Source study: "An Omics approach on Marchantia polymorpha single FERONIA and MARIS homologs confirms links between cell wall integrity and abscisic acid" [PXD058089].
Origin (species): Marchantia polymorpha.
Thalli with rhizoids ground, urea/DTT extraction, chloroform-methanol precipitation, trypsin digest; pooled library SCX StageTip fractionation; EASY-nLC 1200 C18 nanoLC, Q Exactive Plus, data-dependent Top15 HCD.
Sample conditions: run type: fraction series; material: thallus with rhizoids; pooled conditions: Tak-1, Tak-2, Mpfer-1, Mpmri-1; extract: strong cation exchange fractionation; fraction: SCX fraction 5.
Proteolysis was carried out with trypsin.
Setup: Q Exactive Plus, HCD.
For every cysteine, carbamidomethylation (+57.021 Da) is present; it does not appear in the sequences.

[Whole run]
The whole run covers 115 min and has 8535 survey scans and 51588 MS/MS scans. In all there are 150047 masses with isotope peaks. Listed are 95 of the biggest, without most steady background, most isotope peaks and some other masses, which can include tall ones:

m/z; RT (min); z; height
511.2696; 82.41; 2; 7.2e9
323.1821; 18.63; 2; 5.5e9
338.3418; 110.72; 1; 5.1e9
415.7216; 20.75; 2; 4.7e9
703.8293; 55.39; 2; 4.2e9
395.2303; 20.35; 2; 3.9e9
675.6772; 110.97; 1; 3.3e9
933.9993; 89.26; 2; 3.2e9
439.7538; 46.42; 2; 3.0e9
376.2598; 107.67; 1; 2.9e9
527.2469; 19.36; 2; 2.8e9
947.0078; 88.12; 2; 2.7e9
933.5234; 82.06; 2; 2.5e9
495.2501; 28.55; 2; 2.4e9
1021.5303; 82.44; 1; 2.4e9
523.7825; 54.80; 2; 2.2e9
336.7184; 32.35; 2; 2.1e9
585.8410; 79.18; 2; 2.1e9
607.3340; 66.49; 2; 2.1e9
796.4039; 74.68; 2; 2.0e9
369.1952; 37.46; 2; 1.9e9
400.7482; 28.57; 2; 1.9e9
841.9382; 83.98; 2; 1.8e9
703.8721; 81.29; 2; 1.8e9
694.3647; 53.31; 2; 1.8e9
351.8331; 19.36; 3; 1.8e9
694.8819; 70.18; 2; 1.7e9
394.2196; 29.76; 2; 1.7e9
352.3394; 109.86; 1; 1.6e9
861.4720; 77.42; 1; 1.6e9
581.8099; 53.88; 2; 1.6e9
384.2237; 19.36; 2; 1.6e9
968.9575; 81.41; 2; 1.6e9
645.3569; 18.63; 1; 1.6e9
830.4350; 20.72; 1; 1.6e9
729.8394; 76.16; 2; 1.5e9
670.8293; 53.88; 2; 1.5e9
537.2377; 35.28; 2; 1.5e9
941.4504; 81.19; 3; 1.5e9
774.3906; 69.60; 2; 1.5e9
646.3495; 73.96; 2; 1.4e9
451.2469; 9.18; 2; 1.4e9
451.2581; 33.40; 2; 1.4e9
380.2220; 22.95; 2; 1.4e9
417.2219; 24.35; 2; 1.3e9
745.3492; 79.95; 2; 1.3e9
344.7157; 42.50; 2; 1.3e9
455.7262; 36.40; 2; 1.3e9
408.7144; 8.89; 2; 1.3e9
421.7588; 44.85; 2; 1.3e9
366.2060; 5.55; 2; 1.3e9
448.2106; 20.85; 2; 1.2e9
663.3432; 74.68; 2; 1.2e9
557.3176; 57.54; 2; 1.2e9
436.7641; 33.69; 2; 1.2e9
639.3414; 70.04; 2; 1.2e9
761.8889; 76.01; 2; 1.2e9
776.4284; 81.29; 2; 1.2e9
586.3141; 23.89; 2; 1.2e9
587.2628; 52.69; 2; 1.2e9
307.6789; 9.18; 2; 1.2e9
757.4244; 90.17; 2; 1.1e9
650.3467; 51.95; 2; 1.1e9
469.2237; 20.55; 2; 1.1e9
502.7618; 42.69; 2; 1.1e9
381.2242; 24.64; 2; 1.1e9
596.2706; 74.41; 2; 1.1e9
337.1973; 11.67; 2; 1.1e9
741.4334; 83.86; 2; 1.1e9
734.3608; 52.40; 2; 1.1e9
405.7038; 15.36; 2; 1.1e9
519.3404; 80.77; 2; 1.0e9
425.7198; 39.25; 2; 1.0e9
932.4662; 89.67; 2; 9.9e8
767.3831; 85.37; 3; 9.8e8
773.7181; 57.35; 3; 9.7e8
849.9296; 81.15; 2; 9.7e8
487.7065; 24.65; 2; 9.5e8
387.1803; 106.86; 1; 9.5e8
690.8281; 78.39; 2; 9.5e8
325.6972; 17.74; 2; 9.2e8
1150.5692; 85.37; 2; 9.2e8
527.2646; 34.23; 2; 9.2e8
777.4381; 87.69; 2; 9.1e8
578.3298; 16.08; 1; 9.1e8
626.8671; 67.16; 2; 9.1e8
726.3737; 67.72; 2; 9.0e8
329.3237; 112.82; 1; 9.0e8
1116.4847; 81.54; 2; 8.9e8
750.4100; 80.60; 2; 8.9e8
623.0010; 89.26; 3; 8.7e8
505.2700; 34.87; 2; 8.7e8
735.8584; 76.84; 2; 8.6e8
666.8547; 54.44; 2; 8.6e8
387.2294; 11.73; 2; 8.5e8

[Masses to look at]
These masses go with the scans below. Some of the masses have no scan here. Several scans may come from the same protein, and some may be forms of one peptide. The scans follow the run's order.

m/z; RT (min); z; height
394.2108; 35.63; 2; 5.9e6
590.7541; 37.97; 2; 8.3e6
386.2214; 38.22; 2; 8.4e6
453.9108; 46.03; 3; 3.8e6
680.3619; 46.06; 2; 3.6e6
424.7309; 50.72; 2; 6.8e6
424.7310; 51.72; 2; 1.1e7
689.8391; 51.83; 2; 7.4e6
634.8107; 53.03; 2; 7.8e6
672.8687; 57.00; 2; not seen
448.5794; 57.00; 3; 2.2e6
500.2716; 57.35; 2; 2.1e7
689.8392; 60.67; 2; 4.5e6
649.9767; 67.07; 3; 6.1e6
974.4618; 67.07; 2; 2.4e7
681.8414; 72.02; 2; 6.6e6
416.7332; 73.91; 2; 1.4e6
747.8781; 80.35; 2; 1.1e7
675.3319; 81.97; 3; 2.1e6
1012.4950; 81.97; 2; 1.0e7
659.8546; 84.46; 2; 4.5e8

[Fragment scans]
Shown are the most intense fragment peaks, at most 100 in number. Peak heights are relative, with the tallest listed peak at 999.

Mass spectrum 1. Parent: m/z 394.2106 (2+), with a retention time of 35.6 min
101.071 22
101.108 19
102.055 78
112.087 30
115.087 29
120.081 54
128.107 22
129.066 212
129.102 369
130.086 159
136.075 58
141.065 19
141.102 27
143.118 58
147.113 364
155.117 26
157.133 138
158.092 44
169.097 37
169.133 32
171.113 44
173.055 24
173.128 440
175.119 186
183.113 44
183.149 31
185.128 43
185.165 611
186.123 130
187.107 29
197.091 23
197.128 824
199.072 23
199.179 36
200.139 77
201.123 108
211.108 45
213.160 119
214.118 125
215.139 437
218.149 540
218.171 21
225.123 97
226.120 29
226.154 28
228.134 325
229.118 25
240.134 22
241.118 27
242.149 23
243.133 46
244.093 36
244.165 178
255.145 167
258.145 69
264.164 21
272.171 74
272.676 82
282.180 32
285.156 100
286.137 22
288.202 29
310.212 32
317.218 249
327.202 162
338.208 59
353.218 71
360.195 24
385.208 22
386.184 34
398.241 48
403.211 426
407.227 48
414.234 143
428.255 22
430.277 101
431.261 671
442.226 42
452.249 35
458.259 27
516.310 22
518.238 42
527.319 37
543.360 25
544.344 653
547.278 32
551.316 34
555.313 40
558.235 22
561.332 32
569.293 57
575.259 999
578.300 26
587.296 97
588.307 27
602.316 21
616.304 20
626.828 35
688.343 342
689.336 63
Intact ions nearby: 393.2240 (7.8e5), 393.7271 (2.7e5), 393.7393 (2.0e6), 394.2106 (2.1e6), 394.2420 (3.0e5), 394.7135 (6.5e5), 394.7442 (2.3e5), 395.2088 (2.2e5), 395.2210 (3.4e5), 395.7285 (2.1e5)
Putative peptide: VLGDMPR
Probability correct: 0.99
Assignments:
| m/z | ion |
|---|---|
| 112.087 | immonium R-NH3 |
| 158.092 | y1-NH3 |
| 175.119 | y1 |
| 185.165 | a2 |
| 213.160 | b2 |
| 255.145 | y2-NH3 |
| 272.171 | y2 |
| 286.137 | int. LGD |
| 385.208 | b4 |
| 386.184 | y3-NH3 |
| 403.211 | y3 |
| 518.238 | y4 |
| 558.235 | y5-NH3 |
| 575.259 | y5 |
| 688.343 | y6 |

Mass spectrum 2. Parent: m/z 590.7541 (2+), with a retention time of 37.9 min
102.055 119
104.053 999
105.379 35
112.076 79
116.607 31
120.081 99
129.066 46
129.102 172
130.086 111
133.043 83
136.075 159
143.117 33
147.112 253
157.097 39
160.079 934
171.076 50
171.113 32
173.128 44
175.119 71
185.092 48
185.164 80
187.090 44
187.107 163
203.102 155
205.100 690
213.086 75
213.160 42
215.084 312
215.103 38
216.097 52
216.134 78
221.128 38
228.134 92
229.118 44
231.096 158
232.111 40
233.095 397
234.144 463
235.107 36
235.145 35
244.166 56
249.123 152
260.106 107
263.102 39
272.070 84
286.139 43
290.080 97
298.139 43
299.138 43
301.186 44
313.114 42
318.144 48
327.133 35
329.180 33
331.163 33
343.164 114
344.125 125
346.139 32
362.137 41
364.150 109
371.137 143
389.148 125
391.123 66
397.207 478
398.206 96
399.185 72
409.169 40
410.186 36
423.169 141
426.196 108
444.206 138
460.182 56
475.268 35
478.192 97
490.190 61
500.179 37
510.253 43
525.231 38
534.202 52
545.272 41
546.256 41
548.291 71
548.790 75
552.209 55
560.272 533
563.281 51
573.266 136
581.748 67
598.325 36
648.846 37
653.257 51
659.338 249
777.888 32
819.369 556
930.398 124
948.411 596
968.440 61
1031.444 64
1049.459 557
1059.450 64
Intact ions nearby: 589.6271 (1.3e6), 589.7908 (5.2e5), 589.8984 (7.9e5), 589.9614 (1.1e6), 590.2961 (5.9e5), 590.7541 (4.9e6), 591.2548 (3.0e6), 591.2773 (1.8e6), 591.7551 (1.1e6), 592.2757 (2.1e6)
Putative peptide: MTECVYYSK
Probability correct: 0.99
Assignments:
| m/z | ion |
|---|---|
| 102.055 | immonium E |
| 104.053 | immonium M |
| 129.102 | y1-H2O |
| 130.086 | y1-NH3 |
| 133.043 | immonium C(cam) |
| 136.075 | immonium Y |
| 147.112 | y1 |
| 203.102 | int. TE-CO |
| 205.100 | a2 |
| 213.086 | int. TE-H2O |
| 215.084 | b2-H2O |
| 216.134 | y2-H2O |
| 231.096 | int. TE |
| 232.111 | int. CV-CO |
| 233.095 | b2 |
| 234.144 | y2 |
| 260.106 | int. CV |
| 272.070 | int. EC-H2O |
| 290.080 | int. EC |
| 299.138 | int. YY-CO |
| 327.133 | int. YY |
| 344.125 | b3-H2O |
| 362.137 | b3 |
| 371.137 | int. ECV-H2O |
| 389.148 | int. ECV |
| 397.207 | y3 |
| 410.186 | y6²⁺ |
| 423.169 | int. CVY |
| 525.231 | y8²⁺ |
| 552.209 | int. ECVY |
| 560.272 | y4 |
| 581.748 | parent-H2O²⁺ |
| 659.338 | y5 |
| 819.369 | y6 |
| 930.398 | y7-H2O |
| 948.411 | y7 |
| 1031.444 | y8-H2O |
| 1049.459 | y8 |

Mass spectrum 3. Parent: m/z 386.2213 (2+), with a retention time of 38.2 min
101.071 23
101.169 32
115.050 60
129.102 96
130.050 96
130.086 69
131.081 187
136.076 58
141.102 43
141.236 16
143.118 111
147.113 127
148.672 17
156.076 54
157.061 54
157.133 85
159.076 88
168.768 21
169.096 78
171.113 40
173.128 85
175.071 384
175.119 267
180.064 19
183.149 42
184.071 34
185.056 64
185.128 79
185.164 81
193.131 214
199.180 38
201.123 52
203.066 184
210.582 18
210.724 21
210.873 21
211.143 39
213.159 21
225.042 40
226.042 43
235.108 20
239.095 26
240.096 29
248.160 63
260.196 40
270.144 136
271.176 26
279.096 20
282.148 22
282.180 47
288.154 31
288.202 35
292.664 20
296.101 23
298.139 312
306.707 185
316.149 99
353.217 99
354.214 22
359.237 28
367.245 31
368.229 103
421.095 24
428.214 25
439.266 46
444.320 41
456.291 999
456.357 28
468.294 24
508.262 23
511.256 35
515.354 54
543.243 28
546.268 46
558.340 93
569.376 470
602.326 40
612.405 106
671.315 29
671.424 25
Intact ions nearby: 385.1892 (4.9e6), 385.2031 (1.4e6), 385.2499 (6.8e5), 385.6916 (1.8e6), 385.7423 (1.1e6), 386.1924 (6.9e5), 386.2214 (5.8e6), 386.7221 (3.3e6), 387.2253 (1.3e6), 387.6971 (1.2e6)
Putative peptide: DSLAPIR
Probability correct: 0.35
Alternative assignments: anything else, probability 0.65
Assignments:
| m/z | ion |
|---|---|
| 141.102 | int. AP-CO |
| 157.133 | int. LA-CO |
| 169.096 | int. AP |
| 173.128 | int. SL-CO |
| 175.071 | a2 |
| 175.119 | y1 |
| 183.149 | int. PI-CO |
| 185.056 | b2-H2O |
| 185.128 | int. LA |
| 201.123 | int. SL |
| 203.066 | b2 |
| 211.143 | int. PI |
| 271.176 | y2-NH3 |
| 282.180 | int. LAP |
| 288.154 | a3 |
| 288.202 | y2 |
| 298.139 | b3-H2O |
| 316.149 | b3 |
| 367.245 | y3-H2O |
| 368.229 | y3-NH3 |
| 439.266 | y4-NH3 |
| 456.291 | y4 |
| 569.376 | y5 |

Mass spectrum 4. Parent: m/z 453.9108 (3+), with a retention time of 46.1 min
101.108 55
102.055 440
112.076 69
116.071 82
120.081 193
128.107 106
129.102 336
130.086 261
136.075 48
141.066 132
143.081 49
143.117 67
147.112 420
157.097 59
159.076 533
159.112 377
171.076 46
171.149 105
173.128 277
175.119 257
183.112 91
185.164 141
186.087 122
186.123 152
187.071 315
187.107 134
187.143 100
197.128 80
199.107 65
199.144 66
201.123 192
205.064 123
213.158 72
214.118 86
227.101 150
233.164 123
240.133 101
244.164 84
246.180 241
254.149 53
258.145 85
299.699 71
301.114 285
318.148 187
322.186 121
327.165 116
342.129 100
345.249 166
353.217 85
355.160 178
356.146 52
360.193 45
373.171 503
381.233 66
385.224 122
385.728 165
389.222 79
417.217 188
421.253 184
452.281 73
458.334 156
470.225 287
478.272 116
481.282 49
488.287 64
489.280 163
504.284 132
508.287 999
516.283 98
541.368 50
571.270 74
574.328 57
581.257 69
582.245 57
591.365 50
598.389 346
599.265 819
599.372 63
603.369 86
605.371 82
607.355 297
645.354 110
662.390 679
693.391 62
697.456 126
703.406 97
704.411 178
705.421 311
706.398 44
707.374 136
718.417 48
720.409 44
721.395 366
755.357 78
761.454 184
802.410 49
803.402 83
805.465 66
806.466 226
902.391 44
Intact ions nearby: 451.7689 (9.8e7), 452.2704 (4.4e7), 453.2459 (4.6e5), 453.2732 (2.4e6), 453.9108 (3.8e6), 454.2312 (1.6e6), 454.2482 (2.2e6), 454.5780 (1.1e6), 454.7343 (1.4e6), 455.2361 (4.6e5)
Putative peptide: KEDPEVGM(+15.99)LVVK
Probability correct: 0.99
Assignments:
| m/z | ion |
|---|---|
| 101.108 | a1 |
| 102.055 | immonium E |
| 129.102 | y1-H2O |
| 130.086 | y1-NH3 |
| 147.112 | y1 |
| 173.128 | y3²⁺ |
| 227.101 | b4-NH3²⁺ |
| 240.133 | b2-H2O |
| 246.180 | y2 |
| 258.145 | b2 |
| 318.148 | int. GM(+15.99)L |
| 342.129 | int. EDP |
| 345.249 | y3 |
| 355.160 | b3-H2O |
| 356.146 | b3-NH3 |
| 360.193 | int. M(+15.99)LV |
| 373.171 | b3 |
| 381.233 | y7²⁺ |
| 417.217 | int. VGM(+15.99)L |
| 458.334 | y4 |
| 470.225 | b4 |
| 541.368 | y5-CH4SO |
| 571.270 | a5 |
| 581.257 | b5-H2O |
| 582.245 | b5-NH3 |
| 598.389 | y6-CH4SO |
| 599.265 | b5 |
| 605.371 | y5 |
| 662.390 | y6 |
| 697.456 | y7-CH4SO |
| 755.357 | b7 |
| 761.454 | y7 |
| 902.391 | b8 |
Apparently also in the isolation window: DANVSVFR/2 at m/z 454.23, with y1 175.119, b2 187.071, b3 301.114, y2 322.186, y3 421.253, y4 508.287, y5 607.355, y6 721.395

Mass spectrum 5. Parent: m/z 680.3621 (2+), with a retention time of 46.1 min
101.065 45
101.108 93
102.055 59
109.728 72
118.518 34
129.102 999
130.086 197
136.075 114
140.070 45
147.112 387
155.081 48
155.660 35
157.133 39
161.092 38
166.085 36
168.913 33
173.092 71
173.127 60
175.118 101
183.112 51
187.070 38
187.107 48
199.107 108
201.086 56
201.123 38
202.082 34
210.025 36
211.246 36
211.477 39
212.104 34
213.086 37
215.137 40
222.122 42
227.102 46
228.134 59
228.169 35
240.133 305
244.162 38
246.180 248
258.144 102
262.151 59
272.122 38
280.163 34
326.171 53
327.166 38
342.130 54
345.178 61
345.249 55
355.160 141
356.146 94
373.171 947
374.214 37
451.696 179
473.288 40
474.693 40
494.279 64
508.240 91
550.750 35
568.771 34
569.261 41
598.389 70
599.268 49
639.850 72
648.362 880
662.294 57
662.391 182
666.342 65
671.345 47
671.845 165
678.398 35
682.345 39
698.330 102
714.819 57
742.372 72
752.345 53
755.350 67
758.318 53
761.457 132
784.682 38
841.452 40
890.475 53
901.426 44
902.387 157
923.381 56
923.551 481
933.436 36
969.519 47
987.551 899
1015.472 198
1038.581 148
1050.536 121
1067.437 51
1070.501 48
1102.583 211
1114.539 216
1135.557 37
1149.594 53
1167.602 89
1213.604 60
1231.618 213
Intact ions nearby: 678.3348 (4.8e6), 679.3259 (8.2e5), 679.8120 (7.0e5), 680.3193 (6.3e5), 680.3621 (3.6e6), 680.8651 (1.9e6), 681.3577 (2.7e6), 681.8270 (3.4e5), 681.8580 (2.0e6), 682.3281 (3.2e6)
The same neutral mass as scan 4, in a different charge state and at about the same time. Recurring here: scan 4's b5, b7, b8, y1, y2, y3, y6 and y7.
Putative peptide: KEDPEVGM(+15.99)LVVK
Probability correct: 0.99
Assignments:
| m/z | ion |
|---|---|
| 101.108 | a1 |
| 102.055 | immonium E |
| 129.102 | y1-H2O |
| 130.086 | y1-NH3 |
| 147.112 | y1 |
| 199.107 | int. PE-CO |
| 213.086 | int. DP |
| 227.102 | int. PE |
| 228.169 | y2-H2O |
| 240.133 | b2-H2O |
| 246.180 | y2 |
| 258.144 | b2 |
| 326.171 | int. PEV |
| 342.130 | int. EDP |
| 345.178 | a3 |
| 345.249 | y3 |
| 355.160 | b3-H2O |
| 356.146 | b3-NH3 |
| 373.171 | b3 |
| 451.696 | b8²⁺ |
| 494.279 | y9²⁺ |
| 508.240 | b9²⁺ |
| 598.389 | y6-CH4SO |
| 599.268 | b5 |
| 648.362 | parent-CH4SO²⁺ |
| 662.391 | y6 |
| 671.845 | parent-NH3²⁺ |
| 698.330 | b6 |
| 755.350 | b7 |
| 761.457 | y7 |
| 902.387 | b8 |
| 923.551 | y9-CH4SO |
| 987.551 | y9 |
| 1015.472 | b9 |
| 1038.581 | y10-CH4SO |
| 1050.536 | b10-CH4SO |
| 1102.583 | y10 |
| 1114.539 | b10 |
| 1213.604 | b11 |
| 1231.618 | y11 |

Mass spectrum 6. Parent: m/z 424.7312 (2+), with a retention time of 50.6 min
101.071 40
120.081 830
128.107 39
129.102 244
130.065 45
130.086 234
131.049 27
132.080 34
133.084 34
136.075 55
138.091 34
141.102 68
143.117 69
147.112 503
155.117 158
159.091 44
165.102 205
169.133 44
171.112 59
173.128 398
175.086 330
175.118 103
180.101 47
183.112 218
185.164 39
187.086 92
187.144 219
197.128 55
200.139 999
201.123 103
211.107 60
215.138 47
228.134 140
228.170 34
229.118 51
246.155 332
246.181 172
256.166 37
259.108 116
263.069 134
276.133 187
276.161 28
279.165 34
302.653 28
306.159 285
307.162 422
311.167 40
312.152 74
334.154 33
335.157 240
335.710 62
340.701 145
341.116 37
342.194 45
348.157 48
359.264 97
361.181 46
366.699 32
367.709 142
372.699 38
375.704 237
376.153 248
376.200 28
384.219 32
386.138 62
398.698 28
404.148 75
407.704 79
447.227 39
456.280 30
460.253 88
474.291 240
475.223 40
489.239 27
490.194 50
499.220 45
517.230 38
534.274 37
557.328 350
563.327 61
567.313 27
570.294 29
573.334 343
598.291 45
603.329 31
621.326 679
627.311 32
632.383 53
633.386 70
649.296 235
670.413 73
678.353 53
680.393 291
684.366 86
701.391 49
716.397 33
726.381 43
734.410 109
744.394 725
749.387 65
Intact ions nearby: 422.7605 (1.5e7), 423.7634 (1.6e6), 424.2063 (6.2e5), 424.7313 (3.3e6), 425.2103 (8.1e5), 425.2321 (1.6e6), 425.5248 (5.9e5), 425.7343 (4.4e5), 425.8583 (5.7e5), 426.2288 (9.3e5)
Putative peptide: NLM(+15.99)DLVK
Probability correct: 0.50
Alternative assignments: NIM(+15.99)DLVK, probability 0.50
The sequence fits with Ile and with Leu.
Assignments (best match):
| m/z | ion |
|---|---|
| 129.102 | y1-H2O |
| 130.086 | y1-NH3 |
| 147.112 | y1 |
| 200.139 | a2 |
| 211.107 | b2-NH3 |
| 228.134 | b2 |
| 228.170 | y2-H2O |
| 246.181 | y2 |
| 279.165 | y5-CH4SO²⁺ |
| 302.653 | y5-NH3²⁺ |
| 311.167 | y5²⁺ |
| 335.710 | y6-CH4SO²⁺ |
| 359.264 | y3 |
| 367.709 | y6²⁺ |
| 376.153 | int. LM(+15.99)D |
| 456.280 | y4-H2O |
| 474.291 | y4 |
| 475.223 | int. M(+15.99)DLV |
| 489.239 | int. LM(+15.99)DL |
| 490.194 | b4 |
| 557.328 | y5-CH4SO |
| 621.326 | y5 |
| 670.413 | y6-CH4SO |
| 716.397 | y6-H2O |
| 734.410 | y6 |

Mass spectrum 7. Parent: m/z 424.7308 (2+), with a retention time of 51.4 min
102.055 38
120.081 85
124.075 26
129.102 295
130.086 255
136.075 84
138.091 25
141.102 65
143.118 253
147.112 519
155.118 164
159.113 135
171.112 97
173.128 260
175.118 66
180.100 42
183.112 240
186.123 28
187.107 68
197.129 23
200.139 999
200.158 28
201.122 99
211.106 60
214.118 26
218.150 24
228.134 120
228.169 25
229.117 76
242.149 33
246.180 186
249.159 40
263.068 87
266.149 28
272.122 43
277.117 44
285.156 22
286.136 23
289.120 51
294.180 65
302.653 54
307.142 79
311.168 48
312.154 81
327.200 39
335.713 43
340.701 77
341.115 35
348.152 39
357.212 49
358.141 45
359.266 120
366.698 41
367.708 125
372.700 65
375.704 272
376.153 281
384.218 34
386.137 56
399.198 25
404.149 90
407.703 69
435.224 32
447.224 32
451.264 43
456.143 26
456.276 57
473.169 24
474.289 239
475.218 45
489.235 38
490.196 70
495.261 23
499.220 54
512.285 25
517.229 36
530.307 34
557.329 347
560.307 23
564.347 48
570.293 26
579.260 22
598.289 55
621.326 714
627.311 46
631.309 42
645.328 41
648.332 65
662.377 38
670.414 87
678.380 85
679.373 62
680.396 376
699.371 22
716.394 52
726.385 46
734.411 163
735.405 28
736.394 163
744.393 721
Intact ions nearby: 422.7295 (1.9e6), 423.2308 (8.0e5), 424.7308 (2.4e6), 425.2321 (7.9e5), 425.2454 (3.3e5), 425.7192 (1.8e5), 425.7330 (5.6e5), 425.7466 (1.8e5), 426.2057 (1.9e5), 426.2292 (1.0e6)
Putative peptide: NLM(+15.99)DLVK
Probability correct: 0.50
Alternative assignments: NIM(+15.99)DLVK, probability 0.50
The sequence fits with Ile and with Leu.
Assignments (best match):
| m/z | ion |
|---|---|
| 129.102 | y1-H2O |
| 130.086 | y1-NH3 |
| 147.112 | y1 |
| 200.139 | a2 |
| 211.106 | b2-NH3 |
| 228.134 | b2 |
| 228.169 | y2-H2O |
| 246.180 | y2 |
| 302.653 | y5-NH3²⁺ |
| 311.168 | y5²⁺ |
| 358.141 | b3-NH3 |
| 359.266 | y3 |
| 367.708 | y6²⁺ |
| 376.153 | int. LM(+15.99)D |
| 456.276 | y4-H2O |
| 473.169 | b4-NH3 |
| 474.289 | y4 |
| 475.218 | int. M(+15.99)DLV |
| 489.235 | int. LM(+15.99)DL |
| 490.196 | b4 |
| 557.329 | y5-CH4SO |
| 621.326 | y5 |
| 670.414 | y6-CH4SO |
| 716.394 | y6-H2O |
| 734.411 | y6 |

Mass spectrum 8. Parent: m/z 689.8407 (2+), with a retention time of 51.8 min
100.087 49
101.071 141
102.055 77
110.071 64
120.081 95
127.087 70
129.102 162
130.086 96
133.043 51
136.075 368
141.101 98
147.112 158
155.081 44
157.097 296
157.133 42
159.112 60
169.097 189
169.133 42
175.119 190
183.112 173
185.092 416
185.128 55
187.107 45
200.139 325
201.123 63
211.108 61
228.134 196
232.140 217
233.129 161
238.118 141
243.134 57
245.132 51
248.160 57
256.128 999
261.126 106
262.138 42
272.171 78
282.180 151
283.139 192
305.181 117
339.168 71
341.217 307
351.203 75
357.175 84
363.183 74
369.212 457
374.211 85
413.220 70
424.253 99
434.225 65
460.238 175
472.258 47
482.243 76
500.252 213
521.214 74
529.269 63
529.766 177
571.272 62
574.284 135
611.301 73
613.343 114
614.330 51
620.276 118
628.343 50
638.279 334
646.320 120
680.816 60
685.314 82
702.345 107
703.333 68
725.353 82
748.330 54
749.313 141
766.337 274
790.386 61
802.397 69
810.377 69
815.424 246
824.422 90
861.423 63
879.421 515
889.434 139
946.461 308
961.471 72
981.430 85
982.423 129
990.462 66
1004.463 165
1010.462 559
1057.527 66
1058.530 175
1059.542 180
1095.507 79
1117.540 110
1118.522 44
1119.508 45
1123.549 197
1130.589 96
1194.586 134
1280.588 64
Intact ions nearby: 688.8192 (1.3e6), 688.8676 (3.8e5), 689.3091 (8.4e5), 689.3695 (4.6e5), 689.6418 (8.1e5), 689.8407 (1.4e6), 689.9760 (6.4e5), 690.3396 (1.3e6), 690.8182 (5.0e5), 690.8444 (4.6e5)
Putative peptide: SPALMLQGM(+15.99)EGTK
Probability correct: 0.99
Assignments:
| m/z | ion |
|---|---|
| 101.071 | immonium Q |
| 102.055 | immonium E |
| 129.102 | y1-H2O |
| 130.086 | y1-NH3 |
| 141.101 | int. PA-CO |
| 147.112 | y1 |
| 157.097 | a2 |
| 157.133 | int. AL-CO |
| 169.097 | int. PA |
| 185.092 | b2 |
| 185.128 | int. AL |
| 228.134 | a3 |
| 238.118 | b3-H2O |
| 245.132 | int. LM |
| 248.160 | y2 |
| 256.128 | b3 |
| 282.180 | int. PAL |
| 305.181 | y3 |
| 341.217 | a4 |
| 351.203 | b4-H2O |
| 369.212 | b4 |
| 413.220 | int. PALM |
| 434.225 | y4 |
| 472.258 | a5 |
| 482.243 | b5-H2O |
| 500.252 | b5 |
| 574.284 | y6-CH4SO |
| 638.279 | y6 |
| 646.320 | y12²⁺ |
| 702.345 | y7-CH4SO |
| 748.330 | y7-H2O |
| 749.313 | y7-NH3 |
| 766.337 | y7 |
| 815.424 | y8-CH4SO |
| 879.421 | y8 |
| 946.461 | y9-CH4SO |
| 1010.462 | y9 |
| 1059.542 | y10-CH4SO |
| 1123.549 | y10 |
| 1130.589 | y11-CH4SO |
| 1194.586 | y11 |

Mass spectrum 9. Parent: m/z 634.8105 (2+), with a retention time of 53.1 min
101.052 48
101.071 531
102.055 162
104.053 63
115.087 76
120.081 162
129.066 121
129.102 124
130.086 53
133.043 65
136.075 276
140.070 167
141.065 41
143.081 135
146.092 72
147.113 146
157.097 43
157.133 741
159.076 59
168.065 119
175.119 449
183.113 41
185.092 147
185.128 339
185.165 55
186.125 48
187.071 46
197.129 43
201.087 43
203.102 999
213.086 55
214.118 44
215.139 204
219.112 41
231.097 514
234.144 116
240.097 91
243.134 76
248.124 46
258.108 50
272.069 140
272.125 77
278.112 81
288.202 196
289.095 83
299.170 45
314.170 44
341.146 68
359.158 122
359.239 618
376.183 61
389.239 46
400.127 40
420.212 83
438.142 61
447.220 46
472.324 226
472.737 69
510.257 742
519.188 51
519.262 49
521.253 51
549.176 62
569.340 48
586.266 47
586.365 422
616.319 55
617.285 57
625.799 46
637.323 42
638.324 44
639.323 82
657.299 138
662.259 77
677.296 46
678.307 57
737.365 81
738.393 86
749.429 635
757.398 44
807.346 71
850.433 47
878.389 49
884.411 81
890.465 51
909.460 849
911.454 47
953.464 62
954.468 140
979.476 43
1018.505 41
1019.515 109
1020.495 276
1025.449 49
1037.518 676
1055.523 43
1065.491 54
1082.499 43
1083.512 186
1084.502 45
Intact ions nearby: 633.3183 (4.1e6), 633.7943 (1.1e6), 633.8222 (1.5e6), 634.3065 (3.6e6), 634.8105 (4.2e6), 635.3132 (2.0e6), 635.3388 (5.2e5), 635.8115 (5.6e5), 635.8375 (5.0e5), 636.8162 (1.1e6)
Putative peptide: TEQCYNIALR picked at isotope +1
Probability correct: 0.99
Assignments:
| m/z | ion |
|---|---|
| 101.071 | immonium Q |
| 102.055 | immonium E |
| 133.043 | immonium C(cam) |
| 136.075 | immonium Y |
| 157.133 | int. IA-CO |
| 175.119 | y1 |
| 185.128 | int. IA |
| 203.102 | a2 |
| 213.086 | b2-H2O |
| 231.097 | b2 |
| 240.097 | int. EQ-H2O |
| 258.108 | int. EQ |
| 278.112 | int. YN |
| 288.202 | y2 |
| 289.095 | int. QC |
| 299.170 | int. NIA |
| 341.146 | b3-H2O |
| 359.158 | b3 |
| 359.239 | y3 |
| 438.142 | int. CYN |
| 472.324 | y4 |
| 519.188 | b4 |
| 519.262 | y8²⁺ |
| 569.340 | y5-NH3 |
| 586.365 | y5 |
| 625.799 | parent-NH3²⁺ |
| 749.429 | y6 |
| 909.460 | y7 |
| 1020.495 | y8-NH3 |
| 1037.518 | y8 |

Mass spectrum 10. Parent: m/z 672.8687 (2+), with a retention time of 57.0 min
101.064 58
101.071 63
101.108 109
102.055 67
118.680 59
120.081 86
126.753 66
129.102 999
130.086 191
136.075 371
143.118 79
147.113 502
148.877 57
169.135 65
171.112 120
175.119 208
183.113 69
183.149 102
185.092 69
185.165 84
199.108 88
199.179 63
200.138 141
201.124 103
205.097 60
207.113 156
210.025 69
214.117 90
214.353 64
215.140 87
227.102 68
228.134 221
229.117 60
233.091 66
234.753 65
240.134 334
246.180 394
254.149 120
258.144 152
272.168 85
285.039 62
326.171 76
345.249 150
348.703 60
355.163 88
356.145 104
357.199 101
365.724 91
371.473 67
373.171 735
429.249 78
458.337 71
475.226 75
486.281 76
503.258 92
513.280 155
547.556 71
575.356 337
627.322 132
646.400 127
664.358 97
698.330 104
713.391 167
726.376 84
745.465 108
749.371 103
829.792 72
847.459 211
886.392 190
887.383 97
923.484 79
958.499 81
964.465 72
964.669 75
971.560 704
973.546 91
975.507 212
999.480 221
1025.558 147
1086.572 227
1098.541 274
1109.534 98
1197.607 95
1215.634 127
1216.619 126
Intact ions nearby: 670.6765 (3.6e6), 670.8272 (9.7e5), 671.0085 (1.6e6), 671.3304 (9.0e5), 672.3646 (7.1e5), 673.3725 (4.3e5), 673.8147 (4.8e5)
Putative peptide: KEDPEVGMLVVK picked at isotope +1
Probability correct: 0.99
Assignments:
| m/z | ion |
|---|---|
| 101.108 | a1 |
| 102.055 | immonium E |
| 129.102 | y1-H2O |
| 130.086 | y1-NH3 |
| 147.113 | y1 |
| 199.108 | int. PE-CO |
| 201.124 | int. EV-CO |
| 227.102 | int. PE |
| 229.117 | int. EV |
| 240.134 | b2-H2O |
| 246.180 | y2 |
| 258.144 | b2 |
| 326.171 | int. PEV |
| 345.249 | y3 |
| 355.163 | b3-H2O |
| 356.145 | b3-NH3 |
| 373.171 | b3 |
| 429.249 | y8-NH3²⁺ |
| 458.337 | y4 |
| 486.281 | y9²⁺ |
| 646.400 | y6 |
| 698.330 | b6 |
| 745.465 | y7 |
| 886.392 | b8 |
| 971.560 | y9 |
| 999.480 | b9 |
| 1086.572 | y10 |
| 1098.541 | b10 |
| 1197.607 | b11 |
| 1215.634 | y11 |

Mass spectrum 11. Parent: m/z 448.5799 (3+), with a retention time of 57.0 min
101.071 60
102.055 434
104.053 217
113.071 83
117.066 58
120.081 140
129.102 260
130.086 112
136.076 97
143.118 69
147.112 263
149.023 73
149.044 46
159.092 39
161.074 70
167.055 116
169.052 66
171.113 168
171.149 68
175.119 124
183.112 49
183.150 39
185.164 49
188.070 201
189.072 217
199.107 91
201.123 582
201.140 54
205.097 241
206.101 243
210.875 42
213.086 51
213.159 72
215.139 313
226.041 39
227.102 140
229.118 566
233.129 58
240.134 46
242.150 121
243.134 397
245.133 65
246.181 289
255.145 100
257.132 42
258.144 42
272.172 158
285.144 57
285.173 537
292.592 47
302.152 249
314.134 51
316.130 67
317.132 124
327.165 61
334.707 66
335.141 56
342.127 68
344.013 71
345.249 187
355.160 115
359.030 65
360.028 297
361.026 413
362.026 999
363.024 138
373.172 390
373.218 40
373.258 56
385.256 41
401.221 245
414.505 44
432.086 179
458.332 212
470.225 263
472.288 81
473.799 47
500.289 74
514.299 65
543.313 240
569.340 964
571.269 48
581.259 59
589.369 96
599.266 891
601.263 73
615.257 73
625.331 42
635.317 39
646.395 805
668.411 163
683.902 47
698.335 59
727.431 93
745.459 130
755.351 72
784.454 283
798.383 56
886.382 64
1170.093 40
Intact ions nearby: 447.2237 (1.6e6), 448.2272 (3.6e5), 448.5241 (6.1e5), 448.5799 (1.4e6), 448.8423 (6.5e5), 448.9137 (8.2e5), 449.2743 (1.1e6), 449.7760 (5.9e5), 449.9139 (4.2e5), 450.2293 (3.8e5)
Against scan 5, the neutral mass is about 15.99 Da lighter. Shared peaks include that scan's b2, b3, b5, b6, b7, y1, y2 and y3. Shifted by that mass: scan 5's y6 to 646.395, y7 to 745.459.
Putative peptide: KEDPEVGMLVVK
Probability correct: 0.99
Assignments:
| m/z | ion |
|---|---|
| 102.055 | immonium E |
| 104.053 | immonium M |
| 129.102 | y1-H2O |
| 130.086 | y1-NH3 |
| 147.112 | y1 |
| 227.102 | b4-NH3²⁺ |
| 240.134 | b2-H2O |
| 246.181 | y2 |
| 258.144 | b2 |
| 302.152 | int. GML |
| 342.127 | int. EDP |
| 345.249 | y3 |
| 355.160 | b3-H2O |
| 373.172 | b3 |
| 401.221 | int. VGML |
| 458.332 | y4 |
| 470.225 | b4 |
| 571.269 | a5 |
| 581.259 | b5-H2O |
| 589.369 | y5 |
| 599.266 | b5 |
| 646.395 | y6 |
| 698.335 | b6 |
| 745.459 | y7 |
| 755.351 | b7 |
Apparently also in the isolation window: LGALPEGLK/2 at m/z 449.27, with b2 171.113, b3 242.150, y5 543.313, y7 727.431, y8 784.454

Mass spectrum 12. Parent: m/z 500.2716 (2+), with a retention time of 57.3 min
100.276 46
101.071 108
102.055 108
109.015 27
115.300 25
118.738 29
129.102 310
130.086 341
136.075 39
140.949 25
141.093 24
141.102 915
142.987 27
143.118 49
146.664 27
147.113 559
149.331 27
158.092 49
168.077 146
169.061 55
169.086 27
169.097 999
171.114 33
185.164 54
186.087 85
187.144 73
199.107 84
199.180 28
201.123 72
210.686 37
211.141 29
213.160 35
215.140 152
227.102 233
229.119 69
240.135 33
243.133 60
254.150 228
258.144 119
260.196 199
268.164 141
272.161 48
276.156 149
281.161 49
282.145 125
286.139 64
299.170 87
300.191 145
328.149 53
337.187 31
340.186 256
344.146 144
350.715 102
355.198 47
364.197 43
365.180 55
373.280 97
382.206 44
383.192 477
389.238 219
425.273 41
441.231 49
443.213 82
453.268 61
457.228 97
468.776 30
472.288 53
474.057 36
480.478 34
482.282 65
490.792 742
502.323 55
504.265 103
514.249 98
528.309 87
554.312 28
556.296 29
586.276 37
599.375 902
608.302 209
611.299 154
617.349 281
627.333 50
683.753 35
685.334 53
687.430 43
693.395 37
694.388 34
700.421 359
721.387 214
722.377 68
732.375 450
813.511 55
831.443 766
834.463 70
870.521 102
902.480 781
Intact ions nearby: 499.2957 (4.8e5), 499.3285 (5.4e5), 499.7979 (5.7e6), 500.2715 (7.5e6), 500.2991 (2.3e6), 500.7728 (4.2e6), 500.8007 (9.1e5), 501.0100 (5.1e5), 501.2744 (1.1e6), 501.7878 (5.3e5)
Putative peptide: PAVDLDLEK
Probability correct: 0.99
Assignments:
| m/z | ion |
|---|---|
| 102.055 | immonium E |
| 129.102 | y1-H2O |
| 130.086 | y1-NH3 |
| 141.102 | a2 |
| 143.118 | int. AV-CO |
| 147.113 | y1 |
| 169.097 | b2 |
| 171.114 | int. AV |
| 201.123 | int. DL-CO |
| 215.140 | int. LE-CO |
| 229.119 | int. DL |
| 243.133 | int. LE |
| 258.144 | y2-H2O |
| 268.164 | b3 |
| 276.156 | y2 |
| 286.139 | int. AVD |
| 344.146 | int. DLD |
| 355.198 | a4 |
| 365.180 | b4-H2O |
| 383.192 | b4 |
| 389.238 | y3 |
| 443.213 | int. VDLD |
| 457.228 | int. DLDL |
| 504.265 | y4 |
| 611.299 | b6 |
| 617.349 | y5 |
| 732.375 | y6 |
| 831.443 | y7 |
| 902.480 | y8 |

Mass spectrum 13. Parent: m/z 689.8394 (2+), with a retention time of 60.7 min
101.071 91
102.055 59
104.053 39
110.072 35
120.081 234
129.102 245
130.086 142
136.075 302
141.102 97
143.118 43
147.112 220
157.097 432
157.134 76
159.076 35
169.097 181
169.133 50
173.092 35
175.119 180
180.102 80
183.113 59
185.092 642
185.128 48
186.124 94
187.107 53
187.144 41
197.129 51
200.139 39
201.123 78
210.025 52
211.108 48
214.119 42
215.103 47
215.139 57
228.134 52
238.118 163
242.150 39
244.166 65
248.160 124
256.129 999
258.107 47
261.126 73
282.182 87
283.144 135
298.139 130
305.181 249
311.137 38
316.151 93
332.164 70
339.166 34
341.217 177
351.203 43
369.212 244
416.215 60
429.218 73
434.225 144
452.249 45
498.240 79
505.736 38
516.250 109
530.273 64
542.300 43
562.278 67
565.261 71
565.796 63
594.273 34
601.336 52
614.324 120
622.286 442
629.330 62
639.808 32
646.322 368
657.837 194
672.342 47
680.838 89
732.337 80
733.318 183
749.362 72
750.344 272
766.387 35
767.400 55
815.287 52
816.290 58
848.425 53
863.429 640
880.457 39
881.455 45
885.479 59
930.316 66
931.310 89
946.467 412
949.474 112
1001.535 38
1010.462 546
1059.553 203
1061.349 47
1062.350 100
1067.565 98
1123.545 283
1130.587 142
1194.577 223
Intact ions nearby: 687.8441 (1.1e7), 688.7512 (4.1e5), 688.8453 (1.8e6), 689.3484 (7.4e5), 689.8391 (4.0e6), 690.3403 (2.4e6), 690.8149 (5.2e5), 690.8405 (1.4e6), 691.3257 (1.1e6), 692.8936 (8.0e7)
The same precursor as scan 8, but 9 min later. A modification may sit on another residue here, which would move the fragments between the two sites. Recurring here: scan 8's y1, y2, y3, y4, y9, y10, y11 and y12²⁺.
Putative peptide: SPALM(+15.99)LQGMEGTK
Probability correct: 0.99
Assignments:
| m/z | ion |
|---|---|
| 101.071 | immonium Q |
| 102.055 | immonium E |
| 104.053 | immonium M |
| 129.102 | y1-H2O |
| 130.086 | y1-NH3 |
| 141.102 | int. PA-CO |
| 147.112 | y1 |
| 157.097 | a2 |
| 157.134 | int. AL-CO |
| 159.076 | int. GT |
| 169.097 | int. PA |
| 185.092 | b2 |
| 185.128 | int. AL |
| 228.134 | a3 |
| 238.118 | b3-H2O |
| 242.150 | int. LQ |
| 248.160 | y2 |
| 256.129 | b3 |
| 261.126 | int. LM(+15.99) |
| 282.182 | int. PAL |
| 305.181 | y3 |
| 332.164 | int. ALM(+15.99) |
| 341.217 | a4 |
| 351.203 | b4-H2O |
| 369.212 | b4 |
| 416.215 | y4-H2O |
| 429.218 | int. PALM(+15.99) |
| 434.225 | y4 |
| 452.249 | b5-CH4SO |
| 498.240 | b5-H2O |
| 505.736 | y9²⁺ |
| 516.250 | b5 |
| 542.300 | int. PALM(+15.99)L |
| 562.278 | y10²⁺ |
| 565.261 | y5 |
| 601.336 | a6 |
| 614.324 | y12-CH4SO²⁺ |
| 622.286 | y6 |
| 629.330 | b6 |
| 646.322 | y12²⁺ |
| 657.837 | parent-CH4SO²⁺ |
| 680.838 | parent-H2O²⁺ |
| 732.337 | y7-H2O |
| 733.318 | y7-NH3 |
| 750.344 | y7 |
| 863.429 | y8 |
| 881.455 | b9-CH4SO |
| 946.467 | y9-CH4SO |
| 1010.462 | y9 |
| 1059.553 | y10-CH4SO |
| 1123.545 | y10 |
| 1130.587 | y11-CH4SO |
| 1194.577 | y11 |

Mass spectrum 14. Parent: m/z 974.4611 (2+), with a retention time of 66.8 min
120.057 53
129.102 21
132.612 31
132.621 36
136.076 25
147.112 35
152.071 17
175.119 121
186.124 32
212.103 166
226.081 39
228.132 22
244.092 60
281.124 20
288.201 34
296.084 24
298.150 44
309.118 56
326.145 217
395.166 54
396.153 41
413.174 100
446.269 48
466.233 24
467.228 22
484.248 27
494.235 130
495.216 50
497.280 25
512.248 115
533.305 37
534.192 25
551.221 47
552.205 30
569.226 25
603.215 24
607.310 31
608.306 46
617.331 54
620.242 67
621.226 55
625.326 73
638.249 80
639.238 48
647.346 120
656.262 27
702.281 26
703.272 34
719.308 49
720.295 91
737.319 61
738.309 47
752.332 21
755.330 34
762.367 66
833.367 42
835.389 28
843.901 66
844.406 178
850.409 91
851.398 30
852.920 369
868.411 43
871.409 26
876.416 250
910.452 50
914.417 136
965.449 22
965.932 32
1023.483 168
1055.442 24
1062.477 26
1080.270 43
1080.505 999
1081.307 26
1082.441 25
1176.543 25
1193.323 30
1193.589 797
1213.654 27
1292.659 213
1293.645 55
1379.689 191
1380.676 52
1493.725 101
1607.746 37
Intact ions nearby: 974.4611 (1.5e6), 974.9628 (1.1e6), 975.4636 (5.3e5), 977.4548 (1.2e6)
Putative peptide: ENPNNSVIGFNDNSSAIR
Probability correct: 0.99
Assignments:
| m/z | ion |
|---|---|
| 175.119 | y1 |
| 212.103 | int. NP |
| 226.081 | b2-H2O |
| 244.092 | b2 |
| 288.201 | y2 |
| 326.145 | int. NPN |
| 413.174 | int. PNNS |
| 446.269 | y4 |
| 512.248 | y9²⁺ |
| 533.305 | y5 |
| 551.221 | b5-H2O |
| 552.205 | b5-NH3 |
| 569.226 | b5 |
| 625.326 | int. PNNSVI |
| 638.249 | b6-H2O |
| 639.238 | b6-NH3 |
| 647.346 | y6 |
| 656.262 | b6 |
| 737.319 | b7-H2O |
| 738.309 | b7-NH3 |
| 755.330 | b7 |
| 762.367 | y7 |
| 843.901 | y16-H2O²⁺ |
| 844.406 | y16-NH3²⁺ |
| 850.409 | b8-H2O |
| 851.398 | b8-NH3 |
| 852.920 | y16²⁺ |
| 868.411 | b8 |
| 876.416 | y8 |
| 965.449 | parent-H2O²⁺ |
| 965.932 | parent-NH3²⁺ |
| 1023.483 | y9 |
| 1062.477 | y10-H2O |
| 1080.505 | y10 |
| 1176.543 | y11-NH3 |
| 1193.589 | y11 |
| 1292.659 | y12 |
| 1379.689 | y13 |
| 1493.725 | y14 |

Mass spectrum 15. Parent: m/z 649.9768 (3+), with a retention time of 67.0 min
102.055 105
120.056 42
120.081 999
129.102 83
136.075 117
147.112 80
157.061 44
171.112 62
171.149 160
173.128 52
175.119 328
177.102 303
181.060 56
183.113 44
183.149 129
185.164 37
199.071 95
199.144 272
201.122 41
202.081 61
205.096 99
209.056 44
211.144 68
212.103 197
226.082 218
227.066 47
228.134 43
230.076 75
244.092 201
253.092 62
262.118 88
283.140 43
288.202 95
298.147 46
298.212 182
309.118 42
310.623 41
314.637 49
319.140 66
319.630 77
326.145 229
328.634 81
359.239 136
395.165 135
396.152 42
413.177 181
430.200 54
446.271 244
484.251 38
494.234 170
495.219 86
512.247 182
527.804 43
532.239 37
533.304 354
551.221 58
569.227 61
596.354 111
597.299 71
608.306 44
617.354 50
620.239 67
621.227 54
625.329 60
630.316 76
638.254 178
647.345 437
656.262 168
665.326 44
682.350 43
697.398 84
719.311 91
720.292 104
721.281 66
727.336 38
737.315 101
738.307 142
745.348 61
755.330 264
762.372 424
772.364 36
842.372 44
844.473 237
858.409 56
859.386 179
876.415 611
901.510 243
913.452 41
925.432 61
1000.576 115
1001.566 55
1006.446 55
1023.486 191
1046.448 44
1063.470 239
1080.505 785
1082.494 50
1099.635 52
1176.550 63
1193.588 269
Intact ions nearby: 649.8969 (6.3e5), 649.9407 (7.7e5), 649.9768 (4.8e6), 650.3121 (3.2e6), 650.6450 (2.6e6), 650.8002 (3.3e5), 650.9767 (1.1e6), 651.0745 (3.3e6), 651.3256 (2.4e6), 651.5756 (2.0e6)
Same neutral mass as scan 14, in a different charge state and at about the same time. The peaks in common include scan 14's y5, y6, y7, y8, y9, y9²⁺, y10 and y11.
Putative peptide: ENPNNSVIGFNDNSSAIR
Probability correct: 0.99
Assignments:
| m/z | ion |
|---|---|
| 102.055 | a1 |
| 120.081 | immonium F |
| 171.112 | int. IG |
| 175.119 | y1 |
| 177.102 | int. GF-CO |
| 202.081 | int. NS |
| 205.096 | int. GF |
| 212.103 | int. NP |
| 226.082 | b2-H2O |
| 227.066 | b2-NH3 |
| 230.076 | int. ND |
| 244.092 | b2 |
| 262.118 | int. FN |
| 288.202 | y2 |
| 319.140 | int. GFN |
| 326.145 | int. NPN |
| 359.239 | y3 |
| 413.177 | int. PNNS |
| 430.200 | y8-NH3²⁺ |
| 446.271 | y4 |
| 512.247 | y9²⁺ |
| 532.239 | y10-NH3²⁺ |
| 533.304 | y5 |
| 551.221 | b5-H2O |
| 569.227 | b5 |
| 597.299 | y11²⁺ |
| 625.329 | int. PNNSVI |
| 630.316 | y6-NH3 |
| 638.254 | b6-H2O |
| 647.345 | y6 |
| 656.262 | b6 |
| 727.336 | a7 |
| 737.315 | b7-H2O |
| 738.307 | b7-NH3 |
| 745.348 | y7-NH3 |
| 755.330 | b7 |
| 762.372 | y7 |
| 858.409 | y8-H2O |
| 859.386 | y8-NH3 |
| 876.415 | y8 |
| 925.432 | b9 |
| 1023.486 | y9 |
| 1063.470 | y10-NH3 |
| 1080.505 | y10 |
| 1193.588 | y11 |

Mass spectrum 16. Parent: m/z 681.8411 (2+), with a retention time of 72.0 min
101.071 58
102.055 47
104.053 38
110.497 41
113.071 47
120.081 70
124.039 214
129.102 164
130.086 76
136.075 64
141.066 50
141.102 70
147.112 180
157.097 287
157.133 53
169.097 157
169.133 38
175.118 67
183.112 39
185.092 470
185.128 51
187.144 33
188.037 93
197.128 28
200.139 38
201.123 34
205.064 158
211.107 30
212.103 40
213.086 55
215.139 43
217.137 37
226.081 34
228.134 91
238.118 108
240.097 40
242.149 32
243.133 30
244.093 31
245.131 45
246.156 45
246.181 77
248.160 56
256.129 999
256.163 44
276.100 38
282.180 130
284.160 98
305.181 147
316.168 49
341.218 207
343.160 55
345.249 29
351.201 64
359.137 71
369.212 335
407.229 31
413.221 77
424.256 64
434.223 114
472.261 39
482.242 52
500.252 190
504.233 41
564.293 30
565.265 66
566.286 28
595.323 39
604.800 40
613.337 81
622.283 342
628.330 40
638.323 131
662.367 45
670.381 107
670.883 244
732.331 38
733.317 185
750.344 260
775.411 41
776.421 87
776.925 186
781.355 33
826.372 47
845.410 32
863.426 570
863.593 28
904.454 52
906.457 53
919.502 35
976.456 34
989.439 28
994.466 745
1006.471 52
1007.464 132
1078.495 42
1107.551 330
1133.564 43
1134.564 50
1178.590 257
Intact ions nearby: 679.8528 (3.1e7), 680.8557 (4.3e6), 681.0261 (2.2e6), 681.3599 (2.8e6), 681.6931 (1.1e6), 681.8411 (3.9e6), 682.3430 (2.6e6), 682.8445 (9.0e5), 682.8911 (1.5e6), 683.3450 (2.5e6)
Against scan 13, the neutral mass is about 16.00 Da lighter. Recurring here: scan 13's y1, y2, y3, y4, y5, y6, y7 and y8. Shifted by that mass: scan 13's b5 to 500.252, b6 to 613.337, y9 to 994.466, y10 to 1107.551, y11 to 1178.590.
Putative peptide: SPALMLQGMEGTK
Probability correct: 0.99
Assignments:
| m/z | ion |
|---|---|
| 101.071 | immonium Q |
| 102.055 | immonium E |
| 104.053 | immonium M |
| 129.102 | y1-H2O |
| 130.086 | y1-NH3 |
| 141.102 | int. PA-CO |
| 147.112 | y1 |
| 157.097 | a2 |
| 157.133 | int. AL-CO |
| 169.097 | int. PA |
| 185.092 | b2 |
| 185.128 | int. AL |
| 217.137 | int. LM-CO |
| 228.134 | a3 |
| 238.118 | b3-H2O |
| 242.149 | int. LQ |
| 245.131 | int. LM |
| 248.160 | y2 |
| 256.129 | b3 |
| 282.180 | int. PAL |
| 305.181 | y3 |
| 316.168 | int. ALM |
| 341.218 | a4 |
| 351.201 | b4-H2O |
| 369.212 | b4 |
| 413.221 | int. PALM |
| 434.223 | y4 |
| 472.261 | a5 |
| 482.242 | b5-H2O |
| 500.252 | b5 |
| 565.265 | y5 |
| 595.323 | b6-H2O |
| 613.337 | b6 |
| 622.283 | y6 |
| 638.323 | y12²⁺ |
| 732.331 | y7-H2O |
| 733.317 | y7-NH3 |
| 750.344 | y7 |
| 845.410 | y8-H2O |
| 863.426 | y8 |
| 976.456 | y9-H2O |
| 994.466 | y9 |
| 1107.551 | y10 |
| 1178.590 | y11 |

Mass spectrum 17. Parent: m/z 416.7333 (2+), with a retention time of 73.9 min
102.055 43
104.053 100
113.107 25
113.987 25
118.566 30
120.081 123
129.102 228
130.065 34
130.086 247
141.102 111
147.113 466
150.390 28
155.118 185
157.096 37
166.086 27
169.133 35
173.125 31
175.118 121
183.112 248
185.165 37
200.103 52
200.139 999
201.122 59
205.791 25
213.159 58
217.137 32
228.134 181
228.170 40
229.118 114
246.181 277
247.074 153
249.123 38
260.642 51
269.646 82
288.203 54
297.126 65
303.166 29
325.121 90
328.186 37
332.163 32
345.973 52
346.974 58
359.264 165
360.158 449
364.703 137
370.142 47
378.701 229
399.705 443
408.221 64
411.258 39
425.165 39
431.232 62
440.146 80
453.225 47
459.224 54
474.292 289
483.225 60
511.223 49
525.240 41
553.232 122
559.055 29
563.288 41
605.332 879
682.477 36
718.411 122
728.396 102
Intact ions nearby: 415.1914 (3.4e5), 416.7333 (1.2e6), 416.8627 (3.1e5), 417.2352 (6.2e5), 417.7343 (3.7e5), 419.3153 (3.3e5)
Putative peptide: NLMDLVK
Probability correct: 0.50
Alternative assignments: NIMDLVK, probability 0.50
The sequence fits with Ile and with Leu.
Assignments (best match):
| m/z | ion |
|---|---|
| 104.053 | immonium M |
| 129.102 | y1-H2O |
| 130.086 | y1-NH3 |
| 147.113 | y1 |
| 185.165 | int. LV-CO |
| 200.139 | a2 |
| 201.122 | int. DL-CO |
| 213.159 | int. LV |
| 228.134 | b2 |
| 228.170 | y2-H2O |
| 229.118 | int. DL |
| 246.181 | y2 |
| 247.074 | int. MD |
| 303.166 | y5²⁺ |
| 328.186 | int. DLV |
| 359.264 | y3 |
| 360.158 | int. LMD |
| 408.221 | parent-NH3²⁺ |
| 459.224 | int. MDLV |
| 474.292 | y4 |
| 605.332 | y5 |
| 718.411 | y6 |

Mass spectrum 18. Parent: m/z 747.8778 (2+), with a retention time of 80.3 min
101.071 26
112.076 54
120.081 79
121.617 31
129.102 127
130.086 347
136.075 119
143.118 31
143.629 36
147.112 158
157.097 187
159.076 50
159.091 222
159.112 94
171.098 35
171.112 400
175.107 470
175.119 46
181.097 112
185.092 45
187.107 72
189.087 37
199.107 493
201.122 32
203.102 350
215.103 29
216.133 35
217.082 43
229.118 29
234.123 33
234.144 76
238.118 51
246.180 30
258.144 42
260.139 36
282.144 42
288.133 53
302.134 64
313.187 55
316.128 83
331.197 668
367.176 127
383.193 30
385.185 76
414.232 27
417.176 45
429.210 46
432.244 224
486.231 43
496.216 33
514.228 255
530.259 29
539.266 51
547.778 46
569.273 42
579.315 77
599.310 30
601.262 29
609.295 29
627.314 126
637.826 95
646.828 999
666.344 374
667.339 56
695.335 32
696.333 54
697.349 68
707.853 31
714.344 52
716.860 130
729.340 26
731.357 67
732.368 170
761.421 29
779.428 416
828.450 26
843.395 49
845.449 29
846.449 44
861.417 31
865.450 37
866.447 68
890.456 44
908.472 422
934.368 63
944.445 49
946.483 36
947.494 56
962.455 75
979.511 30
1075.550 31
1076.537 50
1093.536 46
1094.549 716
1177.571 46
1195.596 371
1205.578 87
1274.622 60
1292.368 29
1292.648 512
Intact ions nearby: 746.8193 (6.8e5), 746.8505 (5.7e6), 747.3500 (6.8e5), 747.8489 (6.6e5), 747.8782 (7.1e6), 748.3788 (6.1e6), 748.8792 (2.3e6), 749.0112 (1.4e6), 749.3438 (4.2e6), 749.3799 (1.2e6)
Putative peptide: TTPTWELSFTPSK
Probability correct: 0.99
Assignments:
| m/z | ion |
|---|---|
| 120.081 | immonium F |
| 129.102 | y1-H2O |
| 130.086 | y1-NH3 |
| 147.112 | y1 |
| 159.091 | immonium W |
| 171.112 | int. TP-CO |
| 175.107 | a2 |
| 181.097 | int. TP-H2O |
| 185.092 | b2-H2O |
| 199.107 | int. TP |
| 201.122 | int. LS |
| 203.102 | b2 |
| 216.133 | y2-H2O |
| 234.144 | y2 |
| 260.139 | int. TW-CO |
| 282.144 | b3-H2O |
| 288.133 | int. TW |
| 313.187 | y3-H2O |
| 316.128 | int. WE |
| 331.197 | y3 |
| 367.176 | int. PTW-H2O |
| 383.193 | b4-H2O |
| 385.185 | int. PTW |
| 414.232 | y4-H2O |
| 417.176 | int. TWE |
| 429.210 | int. WEL |
| 432.244 | y4 |
| 486.231 | int. TPTW |
| 514.228 | int. PTWE |
| 530.259 | int. TWEL |
| 539.266 | y9-NH3²⁺ |
| 547.778 | y9²⁺ |
| 569.273 | b5-H2O |
| 579.315 | y5 |
| 627.314 | int. PTWEL |
| 637.826 | y11-H2O²⁺ |
| 646.828 | y11²⁺ |
| 666.344 | y6 |
| 697.349 | y12²⁺ |
| 714.344 | int. PTWELS |
| 761.421 | y7-H2O |
| 779.428 | y7 |
| 890.456 | y8-H2O |
| 908.472 | y8 |
| 1076.537 | y9-H2O |
| 1094.549 | y9 |
| 1195.596 | y10 |
| 1292.648 | y11 |

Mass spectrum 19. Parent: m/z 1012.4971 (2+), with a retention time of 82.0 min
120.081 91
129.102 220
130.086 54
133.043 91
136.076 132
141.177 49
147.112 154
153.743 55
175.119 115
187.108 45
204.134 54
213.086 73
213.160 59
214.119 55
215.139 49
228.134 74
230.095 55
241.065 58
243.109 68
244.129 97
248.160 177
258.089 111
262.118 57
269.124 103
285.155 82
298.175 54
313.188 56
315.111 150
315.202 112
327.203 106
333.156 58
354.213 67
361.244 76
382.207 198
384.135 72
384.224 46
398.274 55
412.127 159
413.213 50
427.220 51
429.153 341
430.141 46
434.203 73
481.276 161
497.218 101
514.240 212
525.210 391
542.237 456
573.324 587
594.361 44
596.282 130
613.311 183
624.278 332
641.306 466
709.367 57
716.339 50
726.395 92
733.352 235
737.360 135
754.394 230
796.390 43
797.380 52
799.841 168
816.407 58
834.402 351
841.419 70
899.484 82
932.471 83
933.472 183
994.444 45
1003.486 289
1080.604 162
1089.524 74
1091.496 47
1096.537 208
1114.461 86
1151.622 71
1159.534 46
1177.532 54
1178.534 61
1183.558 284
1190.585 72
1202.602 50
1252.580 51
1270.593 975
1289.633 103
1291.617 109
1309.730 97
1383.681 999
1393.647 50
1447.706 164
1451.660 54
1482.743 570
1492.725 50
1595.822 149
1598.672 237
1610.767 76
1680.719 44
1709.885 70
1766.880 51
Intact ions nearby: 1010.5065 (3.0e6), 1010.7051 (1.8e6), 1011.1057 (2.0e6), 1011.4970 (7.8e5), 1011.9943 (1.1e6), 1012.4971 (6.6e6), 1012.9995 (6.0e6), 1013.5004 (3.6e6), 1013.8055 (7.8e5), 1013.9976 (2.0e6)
Putative peptide: CPGNLVISSYVTCPDITK
Probability correct: 0.99
Assignments:
| m/z | ion |
|---|---|
| 129.102 | y1-H2O |
| 130.086 | y1-NH3 |
| 133.043 | a1 |
| 136.076 | immonium Y |
| 147.112 | y1 |
| 213.086 | int. PD |
| 213.160 | int. LV |
| 215.139 | int. IT |
| 228.134 | int. NL |
| 230.095 | a2 |
| 248.160 | y2 |
| 258.089 | b2 |
| 269.124 | int. PGN |
| 285.155 | int. GNL |
| 315.111 | b3 |
| 327.203 | int. NLV |
| 361.244 | y3 |
| 382.207 | int. PGNL |
| 384.224 | int. GNLV |
| 412.127 | b4-NH3 |
| 427.220 | int. PDIT |
| 429.153 | b4 |
| 481.276 | int. PGNLV |
| 514.240 | a5 |
| 525.210 | b5-NH3 |
| 542.237 | b5 |
| 573.324 | y5 |
| 594.361 | int. PGNLVI |
| 613.311 | a6 |
| 624.278 | b6-NH3 |
| 641.306 | b6 |
| 726.395 | a7 |
| 733.352 | y6 |
| 737.360 | b7-NH3 |
| 754.394 | b7 |
| 834.402 | y7 |
| 841.419 | b8 |
| 932.471 | y17²⁺ |
| 933.472 | y8 |
| 1003.486 | parent-H2O²⁺ |
| 1096.537 | y9 |
| 1183.558 | y10 |
| 1190.585 | b11 |
| 1252.580 | y11-H2O |
| 1270.593 | y11 |
| 1291.617 | b12 |
| 1383.681 | y12 |
| 1451.660 | b13 |
| 1482.743 | y13 |
| 1595.822 | y14 |
| 1709.885 | y15 |
| 1766.880 | y16 |

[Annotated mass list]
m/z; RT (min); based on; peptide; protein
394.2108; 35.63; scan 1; VLGDMPR; phosphoribosylformylglycinamidine synthase (A0A176W4C9)
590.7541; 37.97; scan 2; MTECVYYSK; phosphoribosylformylglycinamidine synthase (A0A176W4C9)
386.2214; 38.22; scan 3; DSLAPIR (only a guess); phosphoribosylformylglycinamidine synthase (A0A176W4C9), if the peptide is right
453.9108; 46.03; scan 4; KEDPEVGM(+15.99)LVVK; phosphoribosylformylglycinamidine synthase (A0A176W4C9)
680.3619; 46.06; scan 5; KEDPEVGM(+15.99)LVVK; phosphoribosylformylglycinamidine synthase (A0A176W4C9)
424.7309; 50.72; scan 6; NLM(+15.99)DLVK (I or L uncertain); phosphoribosylformylglycinamidine synthase (A0A176W4C9)
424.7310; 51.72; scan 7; NLM(+15.99)DLVK (I or L uncertain); phosphoribosylformylglycinamidine synthase (A0A176W4C9)
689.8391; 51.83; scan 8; SPALMLQGM(+15.99)EGTK; phosphoribosylformylglycinamidine synthase (A0A176W4C9)
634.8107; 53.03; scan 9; TEQCYNIALR picked at isotope +1; phosphoribosylformylglycinamidine synthase (A0A176W4C9)
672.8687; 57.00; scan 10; KEDPEVGMLVVK picked at isotope +1; phosphoribosylformylglycinamidine synthase (A0A176W4C9)
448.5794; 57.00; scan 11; KEDPEVGMLVVK; phosphoribosylformylglycinamidine synthase (A0A176W4C9)
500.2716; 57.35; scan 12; PAVDLDLEK; phosphoribosylformylglycinamidine synthase (A0A176W4C9)
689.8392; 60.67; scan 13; SPALM(+15.99)LQGMEGTK; phosphoribosylformylglycinamidine synthase (A0A176W4C9)
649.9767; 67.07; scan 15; ENPNNSVIGFNDNSSAIR; phosphoribosylformylglycinamidine synthase (A0A176W4C9)
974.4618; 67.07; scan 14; ENPNNSVIGFNDNSSAIR; phosphoribosylformylglycinamidine synthase (A0A176W4C9)
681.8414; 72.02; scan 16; SPALMLQGMEGTK; phosphoribosylformylglycinamidine synthase (A0A176W4C9)
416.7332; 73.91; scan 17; NLMDLVK (I or L uncertain); phosphoribosylformylglycinamidine synthase (A0A176W4C9)
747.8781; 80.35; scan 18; TTPTWELSFTPSK; phosphoribosylformylglycinamidine synthase (A0A176W4C9)
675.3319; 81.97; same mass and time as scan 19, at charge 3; CPGNLVISSYVTCPDITK; phosphoribosylformylglycinamidine synthase (A0A176W4C9)
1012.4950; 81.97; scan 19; CPGNLVISSYVTCPDITK; phosphoribosylformylglycinamidine synthase (A0A176W4C9)
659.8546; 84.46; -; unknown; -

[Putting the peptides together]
- Scans 1, 2, 4, 5, 6, 7, 8, 9, 10, 11, 12, 13, 14, 15, 16, 17, 18 and 19: 10 peptides of phosphoribosylformylglycinamidine synthase (AXG93_2015s1190, A0A176W4C9). These scans cover residues 144-153, 260-268, 360-366, 371-388, 551-562, 729-744, 925-942, 1145-1157 and 1316-1328 of its 1440 residues. Scan 3 may belong here too.